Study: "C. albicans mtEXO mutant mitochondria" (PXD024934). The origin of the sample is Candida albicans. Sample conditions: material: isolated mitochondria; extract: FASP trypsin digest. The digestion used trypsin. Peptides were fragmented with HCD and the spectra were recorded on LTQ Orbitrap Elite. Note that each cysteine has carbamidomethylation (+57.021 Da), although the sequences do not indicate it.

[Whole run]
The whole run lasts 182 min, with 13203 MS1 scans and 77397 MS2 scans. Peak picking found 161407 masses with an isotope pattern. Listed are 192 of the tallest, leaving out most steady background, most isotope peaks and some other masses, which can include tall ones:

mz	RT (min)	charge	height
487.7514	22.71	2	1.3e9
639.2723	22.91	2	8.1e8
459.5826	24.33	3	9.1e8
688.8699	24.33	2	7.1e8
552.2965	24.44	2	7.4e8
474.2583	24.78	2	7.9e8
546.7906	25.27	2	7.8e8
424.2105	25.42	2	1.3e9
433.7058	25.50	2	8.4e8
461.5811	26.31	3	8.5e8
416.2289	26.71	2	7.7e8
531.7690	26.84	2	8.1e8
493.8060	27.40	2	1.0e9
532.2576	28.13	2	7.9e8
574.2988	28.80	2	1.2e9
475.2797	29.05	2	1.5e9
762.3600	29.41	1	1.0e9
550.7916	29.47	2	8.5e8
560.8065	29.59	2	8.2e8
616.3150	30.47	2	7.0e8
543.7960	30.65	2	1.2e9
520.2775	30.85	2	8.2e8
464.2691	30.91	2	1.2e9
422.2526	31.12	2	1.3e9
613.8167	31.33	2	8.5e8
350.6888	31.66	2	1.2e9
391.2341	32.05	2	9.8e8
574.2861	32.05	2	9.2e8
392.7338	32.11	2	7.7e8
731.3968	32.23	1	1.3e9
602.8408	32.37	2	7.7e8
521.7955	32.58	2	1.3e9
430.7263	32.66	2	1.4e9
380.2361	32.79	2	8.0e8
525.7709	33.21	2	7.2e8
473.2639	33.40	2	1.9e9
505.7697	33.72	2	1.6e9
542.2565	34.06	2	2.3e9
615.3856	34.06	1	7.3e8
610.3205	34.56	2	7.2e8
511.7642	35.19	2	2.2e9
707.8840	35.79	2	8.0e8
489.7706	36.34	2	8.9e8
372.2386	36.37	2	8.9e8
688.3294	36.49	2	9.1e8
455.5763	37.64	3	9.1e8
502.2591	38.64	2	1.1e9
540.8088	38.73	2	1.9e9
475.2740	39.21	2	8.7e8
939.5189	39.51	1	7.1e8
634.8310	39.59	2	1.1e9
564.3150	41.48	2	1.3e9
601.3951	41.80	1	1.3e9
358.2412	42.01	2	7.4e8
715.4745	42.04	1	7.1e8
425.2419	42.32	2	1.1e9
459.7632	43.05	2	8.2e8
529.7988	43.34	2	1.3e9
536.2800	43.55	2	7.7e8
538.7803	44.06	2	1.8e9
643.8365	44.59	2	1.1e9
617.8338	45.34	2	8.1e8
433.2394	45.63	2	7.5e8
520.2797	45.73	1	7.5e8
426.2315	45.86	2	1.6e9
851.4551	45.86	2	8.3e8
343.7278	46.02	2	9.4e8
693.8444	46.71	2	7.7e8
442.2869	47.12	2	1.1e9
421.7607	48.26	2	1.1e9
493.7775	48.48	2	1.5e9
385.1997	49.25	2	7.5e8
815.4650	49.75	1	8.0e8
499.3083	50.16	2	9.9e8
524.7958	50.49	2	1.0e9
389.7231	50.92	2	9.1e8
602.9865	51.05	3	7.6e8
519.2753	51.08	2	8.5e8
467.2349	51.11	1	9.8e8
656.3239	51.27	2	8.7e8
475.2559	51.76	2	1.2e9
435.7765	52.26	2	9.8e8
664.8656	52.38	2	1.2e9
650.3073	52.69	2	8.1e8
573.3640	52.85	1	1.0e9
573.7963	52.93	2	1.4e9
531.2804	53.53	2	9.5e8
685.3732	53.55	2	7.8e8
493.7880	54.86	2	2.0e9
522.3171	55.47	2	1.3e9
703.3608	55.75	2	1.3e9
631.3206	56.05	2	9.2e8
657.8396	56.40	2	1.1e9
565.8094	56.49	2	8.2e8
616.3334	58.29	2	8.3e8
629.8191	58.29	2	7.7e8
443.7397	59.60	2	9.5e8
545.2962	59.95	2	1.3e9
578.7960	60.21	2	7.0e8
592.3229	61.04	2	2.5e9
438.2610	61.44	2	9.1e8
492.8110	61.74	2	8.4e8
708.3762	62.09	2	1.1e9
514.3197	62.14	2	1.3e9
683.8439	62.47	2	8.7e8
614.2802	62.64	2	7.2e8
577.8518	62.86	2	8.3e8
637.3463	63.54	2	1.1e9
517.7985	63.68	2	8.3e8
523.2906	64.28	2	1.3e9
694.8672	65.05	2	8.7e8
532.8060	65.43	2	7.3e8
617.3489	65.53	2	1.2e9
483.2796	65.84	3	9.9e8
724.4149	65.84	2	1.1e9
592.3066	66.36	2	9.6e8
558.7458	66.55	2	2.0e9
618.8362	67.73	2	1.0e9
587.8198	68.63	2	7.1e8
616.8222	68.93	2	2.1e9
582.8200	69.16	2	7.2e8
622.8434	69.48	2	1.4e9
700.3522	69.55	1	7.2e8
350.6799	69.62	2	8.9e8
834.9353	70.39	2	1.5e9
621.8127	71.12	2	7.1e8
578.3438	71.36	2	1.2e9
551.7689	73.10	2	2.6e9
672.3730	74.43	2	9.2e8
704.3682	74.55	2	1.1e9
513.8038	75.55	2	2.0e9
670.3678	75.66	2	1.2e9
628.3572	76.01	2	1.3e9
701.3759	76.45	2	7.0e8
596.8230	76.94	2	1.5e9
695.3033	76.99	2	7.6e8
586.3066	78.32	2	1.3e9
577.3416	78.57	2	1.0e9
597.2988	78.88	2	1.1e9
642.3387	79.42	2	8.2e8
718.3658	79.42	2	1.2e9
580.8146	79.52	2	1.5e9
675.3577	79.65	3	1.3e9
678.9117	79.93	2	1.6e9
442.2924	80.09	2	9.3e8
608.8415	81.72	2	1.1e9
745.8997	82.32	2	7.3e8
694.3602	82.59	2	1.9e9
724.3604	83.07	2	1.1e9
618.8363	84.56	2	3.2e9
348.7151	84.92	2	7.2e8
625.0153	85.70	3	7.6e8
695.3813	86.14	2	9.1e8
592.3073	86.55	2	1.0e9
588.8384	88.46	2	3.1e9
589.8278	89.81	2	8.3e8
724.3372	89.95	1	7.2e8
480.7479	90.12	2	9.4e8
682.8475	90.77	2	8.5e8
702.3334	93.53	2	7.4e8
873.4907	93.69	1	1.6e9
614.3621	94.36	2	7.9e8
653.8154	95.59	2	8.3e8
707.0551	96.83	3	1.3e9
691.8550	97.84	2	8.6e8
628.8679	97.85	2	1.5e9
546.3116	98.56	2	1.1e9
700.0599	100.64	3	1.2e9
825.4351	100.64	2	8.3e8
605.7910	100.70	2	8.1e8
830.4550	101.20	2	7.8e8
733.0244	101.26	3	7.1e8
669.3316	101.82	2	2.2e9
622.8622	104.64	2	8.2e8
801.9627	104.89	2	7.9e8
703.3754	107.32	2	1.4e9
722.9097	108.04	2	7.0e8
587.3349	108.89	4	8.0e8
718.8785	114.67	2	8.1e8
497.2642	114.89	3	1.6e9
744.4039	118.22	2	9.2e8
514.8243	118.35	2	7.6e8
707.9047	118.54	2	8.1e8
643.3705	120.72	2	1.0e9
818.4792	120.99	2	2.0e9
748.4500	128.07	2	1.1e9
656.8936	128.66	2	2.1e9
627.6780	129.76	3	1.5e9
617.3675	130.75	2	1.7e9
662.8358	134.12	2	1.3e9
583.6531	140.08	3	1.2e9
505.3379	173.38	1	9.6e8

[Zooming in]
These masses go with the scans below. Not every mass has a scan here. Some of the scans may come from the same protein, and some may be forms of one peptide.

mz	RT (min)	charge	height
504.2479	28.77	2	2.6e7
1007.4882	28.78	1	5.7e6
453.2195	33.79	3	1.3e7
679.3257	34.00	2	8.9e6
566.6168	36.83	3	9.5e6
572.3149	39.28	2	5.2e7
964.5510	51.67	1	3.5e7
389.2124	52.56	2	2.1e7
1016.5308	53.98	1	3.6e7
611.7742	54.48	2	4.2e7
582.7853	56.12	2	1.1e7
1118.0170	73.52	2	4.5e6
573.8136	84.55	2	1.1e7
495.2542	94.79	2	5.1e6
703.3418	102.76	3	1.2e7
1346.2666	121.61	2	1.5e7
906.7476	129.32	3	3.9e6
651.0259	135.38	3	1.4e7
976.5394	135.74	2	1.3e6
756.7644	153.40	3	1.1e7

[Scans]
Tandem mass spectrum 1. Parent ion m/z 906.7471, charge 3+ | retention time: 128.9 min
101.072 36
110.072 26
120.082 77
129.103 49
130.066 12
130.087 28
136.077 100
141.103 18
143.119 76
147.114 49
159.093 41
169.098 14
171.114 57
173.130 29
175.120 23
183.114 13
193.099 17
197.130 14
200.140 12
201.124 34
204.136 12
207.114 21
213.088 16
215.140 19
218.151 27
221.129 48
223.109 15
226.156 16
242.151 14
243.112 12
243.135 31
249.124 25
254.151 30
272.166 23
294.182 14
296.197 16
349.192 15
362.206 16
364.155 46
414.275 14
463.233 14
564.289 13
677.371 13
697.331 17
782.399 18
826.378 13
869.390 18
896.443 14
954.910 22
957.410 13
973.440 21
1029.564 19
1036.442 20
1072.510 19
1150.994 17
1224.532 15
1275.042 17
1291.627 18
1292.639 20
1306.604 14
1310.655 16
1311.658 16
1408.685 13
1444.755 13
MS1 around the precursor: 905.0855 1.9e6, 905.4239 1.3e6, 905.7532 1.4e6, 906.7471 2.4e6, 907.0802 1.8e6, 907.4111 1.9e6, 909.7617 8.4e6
Identified fragments: none
Rank 1: no peptide assigned

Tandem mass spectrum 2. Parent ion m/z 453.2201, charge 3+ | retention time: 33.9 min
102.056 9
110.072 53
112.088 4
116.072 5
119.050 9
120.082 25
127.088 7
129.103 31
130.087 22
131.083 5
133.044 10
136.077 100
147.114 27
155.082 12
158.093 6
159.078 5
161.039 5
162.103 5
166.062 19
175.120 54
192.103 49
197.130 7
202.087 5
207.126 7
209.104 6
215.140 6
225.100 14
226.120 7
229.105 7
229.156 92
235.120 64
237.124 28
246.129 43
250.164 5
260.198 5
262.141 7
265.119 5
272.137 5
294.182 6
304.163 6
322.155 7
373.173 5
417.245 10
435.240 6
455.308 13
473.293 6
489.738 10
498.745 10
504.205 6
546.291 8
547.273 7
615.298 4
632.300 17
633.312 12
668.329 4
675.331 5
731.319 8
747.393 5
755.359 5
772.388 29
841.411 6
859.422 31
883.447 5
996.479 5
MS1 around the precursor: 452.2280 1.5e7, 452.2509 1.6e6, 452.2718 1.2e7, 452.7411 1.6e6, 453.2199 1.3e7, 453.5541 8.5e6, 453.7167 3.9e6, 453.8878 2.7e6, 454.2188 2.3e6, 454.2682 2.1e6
Identified fragments: 175.120: y1 +R; 304.163: y2 +E; 417.245: y3 +I; 546.291: y4 +E; 675.331: y5 +E; 772.388: y6 +P; 859.422: y7 +S; 996.479: y8 +H; 498.745: y8^2; 547.273: y9^2 +P; 265.119: b2 +YT; 158.093: y1-17; 755.359: y6-17; 841.411: y7-18; 489.738: y8-18^2; 237.124: a2; 322.155: internal-PHS; 102.056: immonium E; 110.072: immonium H; 112.088: immonium R-17; 136.077: immonium Y
Rank 1: YTPHSPEEIER (confidence 0.99)

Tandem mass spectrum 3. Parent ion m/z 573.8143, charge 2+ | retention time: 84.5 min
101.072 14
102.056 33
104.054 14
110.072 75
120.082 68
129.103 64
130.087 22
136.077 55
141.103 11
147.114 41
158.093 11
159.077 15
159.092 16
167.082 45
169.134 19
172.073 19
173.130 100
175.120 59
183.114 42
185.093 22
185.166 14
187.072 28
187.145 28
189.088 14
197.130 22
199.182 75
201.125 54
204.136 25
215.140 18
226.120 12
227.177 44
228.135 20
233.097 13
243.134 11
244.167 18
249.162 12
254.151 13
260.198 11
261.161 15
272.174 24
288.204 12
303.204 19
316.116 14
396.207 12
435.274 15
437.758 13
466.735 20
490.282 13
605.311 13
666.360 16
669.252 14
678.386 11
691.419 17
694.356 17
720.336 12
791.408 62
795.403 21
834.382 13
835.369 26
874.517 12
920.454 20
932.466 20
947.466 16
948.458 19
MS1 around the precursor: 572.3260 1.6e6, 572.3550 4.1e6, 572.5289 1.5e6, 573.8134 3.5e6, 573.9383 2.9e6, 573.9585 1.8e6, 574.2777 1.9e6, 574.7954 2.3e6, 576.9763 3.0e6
Identified fragments: 175.120: y1 +R; 288.204: y2 +L; 435.274: y3 +F; 694.356: y6 +SGD; 791.408: y7 +P; 396.207: y7^2; 920.454: y8 +E; 227.177: b2 +IL; 158.093: y1-17; 199.182: a2; 102.056: immonium E; 120.082: immonium F
Rank 1: ILEPSGDFLR (confidence 0.99)
Apparently also in the isolation window: SILNDDMLAR [z=2] - 201.125: b2; 490.282: y4; 605.311: y5; 720.336: y6; 834.382: y7; 947.466: y8

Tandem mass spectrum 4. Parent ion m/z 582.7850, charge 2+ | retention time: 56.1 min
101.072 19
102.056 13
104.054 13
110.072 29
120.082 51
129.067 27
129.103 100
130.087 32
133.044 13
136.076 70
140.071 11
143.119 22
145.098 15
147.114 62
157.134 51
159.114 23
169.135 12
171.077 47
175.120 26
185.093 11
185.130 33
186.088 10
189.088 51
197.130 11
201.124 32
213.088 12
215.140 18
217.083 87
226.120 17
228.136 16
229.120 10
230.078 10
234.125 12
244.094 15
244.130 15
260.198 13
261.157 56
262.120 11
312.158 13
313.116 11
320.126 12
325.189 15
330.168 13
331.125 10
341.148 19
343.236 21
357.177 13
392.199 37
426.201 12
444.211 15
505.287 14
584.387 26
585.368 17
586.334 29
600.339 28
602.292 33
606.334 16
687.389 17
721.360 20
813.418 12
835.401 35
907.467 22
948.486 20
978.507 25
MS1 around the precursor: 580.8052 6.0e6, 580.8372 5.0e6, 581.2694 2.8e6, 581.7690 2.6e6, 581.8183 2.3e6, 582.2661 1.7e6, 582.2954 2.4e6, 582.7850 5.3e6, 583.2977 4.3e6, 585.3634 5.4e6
Identified fragments: 147.114: y1 +K; 261.157: y2 +N; 392.199: y3 +M; 505.287: y4 +L; 606.334: y5 +T; 721.360: y6 +D; 835.401: y7 +N; 948.486: y8 +L; 217.083: b2 +TD; 330.168: b3 +L; 444.211: b4 +N; 129.103: y1-18; 130.087: y1-17; 244.130: y2-17; 312.158: b3-18; 426.201: b4-18; 189.088: a2; 313.116: internal-NDT-18; 331.125: internal-NDT; 104.054: immonium M
Rank 1: TDLNDTLMNK (confidence 0.99)

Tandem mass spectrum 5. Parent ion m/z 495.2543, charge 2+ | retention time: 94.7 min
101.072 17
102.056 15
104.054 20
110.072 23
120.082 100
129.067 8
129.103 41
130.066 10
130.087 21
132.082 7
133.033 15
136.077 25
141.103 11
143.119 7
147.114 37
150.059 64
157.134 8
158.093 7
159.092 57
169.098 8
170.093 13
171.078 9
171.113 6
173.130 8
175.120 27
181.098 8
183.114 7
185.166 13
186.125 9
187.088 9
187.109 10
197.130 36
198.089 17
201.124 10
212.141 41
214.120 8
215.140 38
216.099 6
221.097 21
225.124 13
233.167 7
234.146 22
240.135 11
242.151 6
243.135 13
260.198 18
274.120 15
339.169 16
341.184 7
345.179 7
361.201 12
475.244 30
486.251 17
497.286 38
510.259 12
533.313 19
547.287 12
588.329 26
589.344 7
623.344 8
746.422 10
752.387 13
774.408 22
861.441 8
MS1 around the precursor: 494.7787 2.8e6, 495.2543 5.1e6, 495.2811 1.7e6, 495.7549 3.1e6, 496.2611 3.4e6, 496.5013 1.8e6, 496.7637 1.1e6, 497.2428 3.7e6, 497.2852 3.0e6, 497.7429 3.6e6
Identified fragments: 175.120: y1 +R; 361.201: y2 +W; 475.244: y3 +N; 588.329: y4 +L; 774.408: y5 +W; 861.441: y6 +S; 216.099: b2 +QS; 158.093: y1-17; 198.089: b2-18; 101.072: a1; 486.251: parent-18^2; 159.092: immonium W
Rank 1: QSWLNWR (confidence 0.99)

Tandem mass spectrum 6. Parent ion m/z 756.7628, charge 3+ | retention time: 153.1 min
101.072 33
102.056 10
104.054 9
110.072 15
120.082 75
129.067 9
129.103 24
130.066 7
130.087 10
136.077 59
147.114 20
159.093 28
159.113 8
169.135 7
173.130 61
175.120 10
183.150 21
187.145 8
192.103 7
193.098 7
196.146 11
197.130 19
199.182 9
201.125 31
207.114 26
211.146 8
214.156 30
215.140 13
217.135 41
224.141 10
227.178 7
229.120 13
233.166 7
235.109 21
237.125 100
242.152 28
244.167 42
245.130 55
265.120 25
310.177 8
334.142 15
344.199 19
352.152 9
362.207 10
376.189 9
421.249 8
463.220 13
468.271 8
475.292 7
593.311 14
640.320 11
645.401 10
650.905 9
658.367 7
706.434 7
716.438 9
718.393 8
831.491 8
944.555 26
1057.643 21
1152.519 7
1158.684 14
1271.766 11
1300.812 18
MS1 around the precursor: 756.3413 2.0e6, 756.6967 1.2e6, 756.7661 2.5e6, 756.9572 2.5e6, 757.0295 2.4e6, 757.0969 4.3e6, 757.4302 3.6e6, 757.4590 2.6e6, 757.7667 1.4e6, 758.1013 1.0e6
Identified fragments: 147.114: y1 +K; 244.167: y2 +P; 1300.812: y12; 650.905: y12^2; 265.120: b2 +TY; 352.152: b3 +S; 129.103: y1-18; 130.087: y1-17; 334.142: b3-18; 237.125: a2; 376.189: internal-FLD; 463.220: internal-SFLD; 101.072: immonium Q; 102.056: immonium E; 110.072: immonium H; 120.082: immonium F; 136.077: immonium Y
Rank 1: TYSFLDIQPIAEAHVLIIPK (confidence 0.70)

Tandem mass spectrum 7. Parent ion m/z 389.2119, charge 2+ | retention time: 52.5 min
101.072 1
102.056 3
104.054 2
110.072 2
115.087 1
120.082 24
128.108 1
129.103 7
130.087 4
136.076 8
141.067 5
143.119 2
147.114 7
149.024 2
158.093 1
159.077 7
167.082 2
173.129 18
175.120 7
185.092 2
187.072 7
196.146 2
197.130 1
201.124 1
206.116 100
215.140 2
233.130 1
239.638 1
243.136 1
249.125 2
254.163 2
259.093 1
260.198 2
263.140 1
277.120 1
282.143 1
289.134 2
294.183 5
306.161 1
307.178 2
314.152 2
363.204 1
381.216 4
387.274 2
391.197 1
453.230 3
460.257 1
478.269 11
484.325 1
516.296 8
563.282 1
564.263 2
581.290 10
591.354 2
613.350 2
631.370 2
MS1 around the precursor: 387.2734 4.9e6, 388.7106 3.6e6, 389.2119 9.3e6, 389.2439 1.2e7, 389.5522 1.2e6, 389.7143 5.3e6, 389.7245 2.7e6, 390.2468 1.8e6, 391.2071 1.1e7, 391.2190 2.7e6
Identified fragments: 147.114: y1 +K; 294.183: y2 +F; 381.216: y3 +S; 478.269: y4 +P; 239.638: y4^2; 591.354: y5 +I; 187.072: b2 +GE; 129.103: y1-18; 130.087: y1-17; 363.204: y3-18; 460.257: y4-18; 282.143: b3-18; 159.077: a2; 102.056: immonium E; 120.082: immonium F
Rank 1: GEIPSFK (confidence 0.99)

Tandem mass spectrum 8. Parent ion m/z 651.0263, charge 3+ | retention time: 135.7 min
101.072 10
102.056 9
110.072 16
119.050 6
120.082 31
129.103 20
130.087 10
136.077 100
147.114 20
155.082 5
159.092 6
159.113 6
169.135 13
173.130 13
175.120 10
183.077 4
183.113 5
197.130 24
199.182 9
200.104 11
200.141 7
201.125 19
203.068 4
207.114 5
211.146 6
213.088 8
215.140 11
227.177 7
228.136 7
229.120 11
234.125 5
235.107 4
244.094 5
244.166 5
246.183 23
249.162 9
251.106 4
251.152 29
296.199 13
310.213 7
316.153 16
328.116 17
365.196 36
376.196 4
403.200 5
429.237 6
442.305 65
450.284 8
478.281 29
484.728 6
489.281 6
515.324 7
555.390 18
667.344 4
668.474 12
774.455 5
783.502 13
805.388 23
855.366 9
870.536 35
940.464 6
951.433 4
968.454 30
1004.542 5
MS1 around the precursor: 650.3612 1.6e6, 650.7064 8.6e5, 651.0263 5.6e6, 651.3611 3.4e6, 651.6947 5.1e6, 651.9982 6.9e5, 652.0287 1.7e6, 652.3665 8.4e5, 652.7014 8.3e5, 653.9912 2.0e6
Identified fragments: 147.114: y1 +K; 246.183: y2 +V; 173.130: y3^2 +V; 442.305: y4 +P; 555.390: y5 +L; 668.474: y6 +I; 783.502: y7 +D; 870.536: y8 +S; 251.152: b2 +LH; 365.196: b3 +N; 478.281: b4 +I; 805.388: b7 +PDD; 403.200: b7^2; 968.454: b8 +Y; 484.728: b8^2; 129.103: y1-18; 130.087: y1-17; 951.433: b8-17; 450.284: a4; 940.464: a8; 169.135: internal-PV-28; 183.113: internal-LS-18; 197.130: internal-PV; 199.182: internal-IL-28; 200.141: internal-NI-28; 201.125: internal-LS; 203.068: internal-SD; 211.146: internal-IP; 213.088: internal-PD; 227.177: internal-IL; 228.136: internal-NI; 229.120: internal-DI; 296.199: internal-PVV; 310.213: internal-LPV; 316.153: internal-LSD; 328.116: internal-PDD; 429.237: internal-LSDI; 110.072: immonium H; 136.077: immonium Y
Rank 1: LHNIPDDYLSDILPVVK (confidence 0.99)

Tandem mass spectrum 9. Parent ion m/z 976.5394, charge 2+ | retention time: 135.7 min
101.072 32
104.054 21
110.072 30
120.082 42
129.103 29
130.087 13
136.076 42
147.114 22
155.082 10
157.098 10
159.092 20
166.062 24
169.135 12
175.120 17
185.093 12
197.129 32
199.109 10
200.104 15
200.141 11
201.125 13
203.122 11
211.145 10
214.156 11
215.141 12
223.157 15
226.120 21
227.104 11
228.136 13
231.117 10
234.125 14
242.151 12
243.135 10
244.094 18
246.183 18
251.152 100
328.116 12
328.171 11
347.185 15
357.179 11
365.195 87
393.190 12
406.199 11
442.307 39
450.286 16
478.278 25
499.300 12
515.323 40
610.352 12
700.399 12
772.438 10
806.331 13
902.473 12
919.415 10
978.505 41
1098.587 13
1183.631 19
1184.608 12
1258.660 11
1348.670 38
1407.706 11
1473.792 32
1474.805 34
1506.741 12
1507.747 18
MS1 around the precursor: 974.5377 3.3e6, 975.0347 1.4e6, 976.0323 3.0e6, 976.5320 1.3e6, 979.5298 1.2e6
Identified fragments: 147.114: y1 +K; 246.183: y2 +V; 442.307: y4 +PV; 1473.792: y13; 251.152: b2 +LH; 365.195: b3 +N; 478.278: b4 +I; 129.103: y1-18; 130.087: y1-17; 347.185: b3-18; 223.157: a2; 450.286: a4; 328.116: internal-PDD; 110.072: immonium H; 136.076: immonium Y; 1474.805: y13 M+1
Rank 1: LHNIPDDYLSDILPVVK with an M+1 precursor (confidence 0.85)

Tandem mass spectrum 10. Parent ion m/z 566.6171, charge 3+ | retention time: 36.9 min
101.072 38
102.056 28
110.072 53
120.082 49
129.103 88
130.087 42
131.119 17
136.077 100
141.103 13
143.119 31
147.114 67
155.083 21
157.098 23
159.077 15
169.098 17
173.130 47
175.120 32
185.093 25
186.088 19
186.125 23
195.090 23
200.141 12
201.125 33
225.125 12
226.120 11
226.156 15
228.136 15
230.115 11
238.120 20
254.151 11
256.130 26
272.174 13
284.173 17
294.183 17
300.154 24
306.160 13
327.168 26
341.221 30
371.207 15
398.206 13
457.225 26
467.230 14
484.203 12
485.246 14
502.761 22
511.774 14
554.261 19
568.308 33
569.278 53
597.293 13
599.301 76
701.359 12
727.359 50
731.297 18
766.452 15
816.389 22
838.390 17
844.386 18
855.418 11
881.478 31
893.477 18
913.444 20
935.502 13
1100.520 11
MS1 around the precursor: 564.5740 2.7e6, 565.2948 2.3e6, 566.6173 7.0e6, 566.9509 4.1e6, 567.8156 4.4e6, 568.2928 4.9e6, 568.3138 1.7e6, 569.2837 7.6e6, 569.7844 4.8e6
Identified fragments: 147.114: y1 +K; 284.173: y2 +H; 371.207: y3 +S; 599.301: y5 +PM; 300.154: y5^2; 727.359: y7 +GA; 855.418: y8 +Q; 1100.520: y11 +SSA; 201.125: b2 +LS; 129.103: y1-18; 130.087: y1-17; 838.390: y8-17; 173.130: a2; 226.120: internal-GAP; 230.115: internal-SAA; 238.120: internal-PSA-18; 256.130: internal-PSA; 327.168: internal-PSAA; 398.206: internal-PSAAA; 101.072: immonium Q; 110.072: immonium H
Rank 1: LSPSAAASSAQGAPMSHK (confidence 0.90)

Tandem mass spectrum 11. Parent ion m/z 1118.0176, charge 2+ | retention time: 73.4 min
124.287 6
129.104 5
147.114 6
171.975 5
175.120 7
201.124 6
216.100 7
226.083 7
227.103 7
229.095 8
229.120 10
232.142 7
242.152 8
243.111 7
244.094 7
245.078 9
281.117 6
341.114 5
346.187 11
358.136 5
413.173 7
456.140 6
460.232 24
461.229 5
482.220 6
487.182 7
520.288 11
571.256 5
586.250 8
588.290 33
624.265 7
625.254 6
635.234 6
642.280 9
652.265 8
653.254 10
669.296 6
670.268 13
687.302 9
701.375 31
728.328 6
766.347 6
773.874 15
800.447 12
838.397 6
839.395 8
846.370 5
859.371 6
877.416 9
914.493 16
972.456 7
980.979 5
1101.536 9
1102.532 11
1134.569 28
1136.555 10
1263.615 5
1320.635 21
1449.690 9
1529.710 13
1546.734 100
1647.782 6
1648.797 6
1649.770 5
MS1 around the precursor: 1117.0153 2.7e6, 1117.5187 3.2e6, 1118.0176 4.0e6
Identified fragments: 175.120: y1 +R; 232.142: y2 +G; 346.187: y3 +N; 460.232: y4 +N; 588.290: y5 +Q; 701.375: y6 +L; 800.447: y7 +V; 914.493: y8 +N; 1134.569: y10 +GY; 1263.615: y11 +E; 1320.635: y12 +G; 1449.690: y13 +E; 1546.734: y14 +P; 773.874: y14^2; 1647.782: y15 +T; 229.120: b2 +LD; 586.250: b5 +ENN; 687.302: b6 +T; 571.256: y5-17; 1529.710: y14-17; 669.296: b6-18; 670.268: b6-17; 766.347: b7-18; 201.124: a2; 216.100: internal-NT; 226.083: internal-EN-18; 227.103: internal-PE; 229.095: internal-NN; 242.152: internal-LQ; 243.111: internal-QN; 244.094: internal-EN; 245.078: internal-DE; 358.136: internal-ENN; 413.173: internal-PEGE; 1648.797: y15 M+1
Rank 1: LDENNTPEGEGYNVLQNNGR with an M+2 precursor (confidence 0.99)

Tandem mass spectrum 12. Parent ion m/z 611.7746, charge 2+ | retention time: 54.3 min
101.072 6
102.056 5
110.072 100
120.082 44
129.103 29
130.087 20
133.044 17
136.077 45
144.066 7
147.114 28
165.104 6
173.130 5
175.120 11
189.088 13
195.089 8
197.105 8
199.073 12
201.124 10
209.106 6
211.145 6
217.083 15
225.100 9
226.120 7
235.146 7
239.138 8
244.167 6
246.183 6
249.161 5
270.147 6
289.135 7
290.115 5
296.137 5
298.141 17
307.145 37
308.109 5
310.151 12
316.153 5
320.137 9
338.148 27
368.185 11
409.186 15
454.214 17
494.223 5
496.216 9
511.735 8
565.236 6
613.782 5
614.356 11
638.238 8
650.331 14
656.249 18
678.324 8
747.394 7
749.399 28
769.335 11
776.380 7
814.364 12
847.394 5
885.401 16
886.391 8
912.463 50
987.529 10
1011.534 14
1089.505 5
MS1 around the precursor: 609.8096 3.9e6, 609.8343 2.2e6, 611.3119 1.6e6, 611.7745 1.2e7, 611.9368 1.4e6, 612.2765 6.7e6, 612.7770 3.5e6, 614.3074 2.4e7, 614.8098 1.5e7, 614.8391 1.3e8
Identified fragments: 147.114: y1 +K; 307.145: y2 +C; 454.214: y3 +F; 814.364: y6 +SCI; 885.401: y7 +A; 511.735: y8^2 +H; 338.148: b3 +(+42.01)-ASH; 409.186: b4 +A; 496.216: b5 +S; 656.249: b6 +C; 769.335: b7 +I; 129.103: y1-18; 130.087: y1-17; 289.135: y2-18; 290.115: y2-17; 320.137: b3-18; 638.238: b6-18; 310.151: a3; 197.105: internal-SH-28; 209.106: internal-HA; 225.100: internal-SH; 296.137: internal-SHA; 308.109: internal-FC; 110.072: immonium H; 120.082: immonium F; 133.044: immonium C(cam)
Rank 1: (+42.01)-ASHASCIFCK (confidence 0.99)

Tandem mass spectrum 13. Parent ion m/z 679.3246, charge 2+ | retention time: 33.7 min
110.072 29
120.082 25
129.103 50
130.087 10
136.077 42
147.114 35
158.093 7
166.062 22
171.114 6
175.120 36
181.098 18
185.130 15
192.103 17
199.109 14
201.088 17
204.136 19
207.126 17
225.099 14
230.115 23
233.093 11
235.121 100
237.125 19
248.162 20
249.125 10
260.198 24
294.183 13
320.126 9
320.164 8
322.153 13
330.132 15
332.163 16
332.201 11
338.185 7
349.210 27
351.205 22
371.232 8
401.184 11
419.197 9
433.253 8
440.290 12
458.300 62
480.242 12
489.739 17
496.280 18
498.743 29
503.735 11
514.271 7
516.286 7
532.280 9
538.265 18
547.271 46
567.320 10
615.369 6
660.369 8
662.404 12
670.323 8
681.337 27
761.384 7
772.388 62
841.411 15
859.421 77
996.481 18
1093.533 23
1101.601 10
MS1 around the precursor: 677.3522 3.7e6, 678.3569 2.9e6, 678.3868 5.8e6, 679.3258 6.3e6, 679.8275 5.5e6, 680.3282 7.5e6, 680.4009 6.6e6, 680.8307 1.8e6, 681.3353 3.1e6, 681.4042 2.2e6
The same neutral mass as scan 2, at another charge and at about the same time. Recurring here: that scan's y1, y6, y7, y8, y8^2 and y9^2.
Identified fragments: 175.120: y1 +R; 772.388: y6; 859.421: y7 +S; 996.481: y8 +H; 498.743: y8^2; 1093.533: y9 +P; 547.271: y9^2; 158.093: y1-17; 841.411: y7-18; 489.739: y8-18^2; 538.265: y9-18^2; 237.125: a2; 670.323: parent-18^2; 322.153: internal-PHS; 110.072: immonium H; 136.077: immonium Y
Rank 1: YTPHSPEEIER (confidence 0.99)

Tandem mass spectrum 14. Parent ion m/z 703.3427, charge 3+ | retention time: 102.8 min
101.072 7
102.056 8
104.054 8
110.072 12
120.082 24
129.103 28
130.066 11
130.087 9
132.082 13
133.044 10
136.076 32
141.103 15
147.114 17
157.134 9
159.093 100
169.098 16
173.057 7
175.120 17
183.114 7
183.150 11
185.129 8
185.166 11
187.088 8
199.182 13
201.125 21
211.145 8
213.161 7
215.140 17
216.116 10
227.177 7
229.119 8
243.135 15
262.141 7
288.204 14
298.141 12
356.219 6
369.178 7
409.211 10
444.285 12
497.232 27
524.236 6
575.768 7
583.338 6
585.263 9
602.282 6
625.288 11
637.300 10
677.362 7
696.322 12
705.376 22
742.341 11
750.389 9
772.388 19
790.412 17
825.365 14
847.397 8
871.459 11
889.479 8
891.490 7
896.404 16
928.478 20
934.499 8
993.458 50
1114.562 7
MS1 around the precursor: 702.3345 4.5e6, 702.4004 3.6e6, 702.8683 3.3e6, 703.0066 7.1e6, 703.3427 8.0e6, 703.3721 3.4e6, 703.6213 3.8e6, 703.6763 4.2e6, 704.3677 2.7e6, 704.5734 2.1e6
Identified fragments: 147.114: y1 +K; 262.141: y2 +D; 409.211: y3 +F; 524.236: y4 +D; 625.288: y5 +T; 696.322: y6 +A; 825.365: y7 +E; 896.404: y8 +A; 993.458: y9 +P; 497.232: y9^2; 187.088: b3^2 +KDE; 602.282: b6 +ATG; 772.388: b8 +LG; 871.459: b9 +V; 928.478: b10 +G; 1114.562: b11 +W; 129.103: y1-18; 130.087: y1-17; 141.103: internal-PA-28; 169.098: internal-PA; 298.141: internal-PAE; 369.178: internal-PAEA; 102.056: immonium E; 120.082: immonium F; 159.093: immonium W
Rank 1: KDEATGLGVGWPAEATDFDK with an M+1 precursor (confidence 0.99)

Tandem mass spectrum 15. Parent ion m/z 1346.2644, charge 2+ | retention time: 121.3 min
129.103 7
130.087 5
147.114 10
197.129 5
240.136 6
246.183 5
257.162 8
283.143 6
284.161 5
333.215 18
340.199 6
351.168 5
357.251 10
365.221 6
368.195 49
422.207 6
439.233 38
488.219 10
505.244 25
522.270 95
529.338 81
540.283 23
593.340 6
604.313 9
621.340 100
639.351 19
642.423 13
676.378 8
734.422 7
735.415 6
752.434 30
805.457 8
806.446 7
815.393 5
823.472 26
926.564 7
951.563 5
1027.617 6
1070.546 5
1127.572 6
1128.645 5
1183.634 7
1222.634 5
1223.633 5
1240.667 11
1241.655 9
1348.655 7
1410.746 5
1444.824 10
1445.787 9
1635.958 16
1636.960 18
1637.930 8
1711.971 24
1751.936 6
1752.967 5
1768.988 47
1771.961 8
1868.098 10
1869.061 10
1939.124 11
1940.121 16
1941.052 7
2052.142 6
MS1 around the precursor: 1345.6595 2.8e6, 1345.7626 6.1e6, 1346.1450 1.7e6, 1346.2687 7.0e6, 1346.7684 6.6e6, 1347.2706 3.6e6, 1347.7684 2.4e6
Identified fragments: none
Rank 1: not identified

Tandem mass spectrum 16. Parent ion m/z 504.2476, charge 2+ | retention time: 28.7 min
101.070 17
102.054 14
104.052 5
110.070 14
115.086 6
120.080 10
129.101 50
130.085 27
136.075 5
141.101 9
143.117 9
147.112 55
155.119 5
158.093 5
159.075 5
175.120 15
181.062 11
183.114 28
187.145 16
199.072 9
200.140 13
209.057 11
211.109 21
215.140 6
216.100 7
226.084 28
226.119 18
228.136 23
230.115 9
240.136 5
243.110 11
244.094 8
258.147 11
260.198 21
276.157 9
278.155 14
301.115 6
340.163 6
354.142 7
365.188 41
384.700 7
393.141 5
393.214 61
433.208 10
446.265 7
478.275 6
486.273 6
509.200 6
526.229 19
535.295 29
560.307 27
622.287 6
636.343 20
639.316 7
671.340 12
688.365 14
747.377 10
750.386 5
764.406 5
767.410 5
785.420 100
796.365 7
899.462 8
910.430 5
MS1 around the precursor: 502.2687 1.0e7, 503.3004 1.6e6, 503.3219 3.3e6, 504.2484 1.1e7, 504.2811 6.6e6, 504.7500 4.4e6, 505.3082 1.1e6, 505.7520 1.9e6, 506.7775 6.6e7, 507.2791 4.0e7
Identified fragments: 147.112: y1 +K; 278.155: y2 +M; 365.188: y3 +S; 478.275: y4 +I; 535.295: y5 +G; 636.343: y6 +T; 764.406: y7 +Q; 244.094: b2 +EN; 130.085: y1-17; 747.377: y7-17; 226.084: b2-18; 354.142: b3-18; 102.054: a1; 216.100: a2; 240.136: internal-GIS-18; 258.147: internal-GIS; 101.070: immonium Q; 104.052: immonium M
Rank 1: ENQTGISMK (confidence 0.99)

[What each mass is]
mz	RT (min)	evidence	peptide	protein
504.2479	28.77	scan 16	ENQTGISMK	Uncharacterized protein (Q5A512)
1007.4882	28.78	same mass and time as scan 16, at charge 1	ENQTGISMK	Uncharacterized protein (Q5A512)
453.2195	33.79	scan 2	YTPHSPEEIER	Uncharacterized protein (Q5A512)
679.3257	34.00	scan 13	YTPHSPEEIER	Uncharacterized protein (Q5A512)
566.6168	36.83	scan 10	LSPSAAASSAQGAPMSHK	Uncharacterized protein (Q5A512)
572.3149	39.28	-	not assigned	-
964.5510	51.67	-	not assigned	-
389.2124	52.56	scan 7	GEIPSFK	HNT1
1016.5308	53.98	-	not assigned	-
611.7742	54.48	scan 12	(+42.01)-ASHASCIFCK	HNT1
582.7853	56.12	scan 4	TDLNDTLMNK	GIR2
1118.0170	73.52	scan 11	LDENNTPEGEGYNVLQNNGR with an M+2 precursor	HNT1
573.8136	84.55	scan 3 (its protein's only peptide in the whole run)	ILEPSGDFLR	RIC1 (rests on one peptide)
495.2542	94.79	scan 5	QSWLNWR	GIR2
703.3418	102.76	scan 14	KDEATGLGVGWPAEATDFDK with an M+1 precursor	HNT1
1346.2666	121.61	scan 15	not assigned	-
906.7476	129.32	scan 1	not assigned	-
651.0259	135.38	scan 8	LHNIPDDYLSDILPVVK	HNT1
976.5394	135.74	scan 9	LHNIPDDYLSDILPVVK with an M+1 precursor	HNT1
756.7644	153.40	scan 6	TYSFLDIQPIAEAHVLIIPK (uncertain)	HNT1, if the peptide is right

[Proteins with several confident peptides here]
- Scans 2, 10, 13 and 16: 3 peptides of Uncharacterized protein (CAALFM_C500550CA, Q5A512). These scans cover residues 5-22, 49-59 and 63-71 of its 107 residues.
- Scans 4 and 5: 2 peptides of Gir2p (GIR2, Q5AGV1). These scans cover residues 115-124 and 187-193 of its 259 residues.
- Scans 7, 8, 9, 11, 12 and 14: 5 peptides of Adenosine 5'-monophosphoramidase HNT1 (HNT1, Q59WG0). These scans cover residues 2-11, 15-21, 53-69, 77-96 and 113-132 of its 152 residues. Scan 6 may belong here too.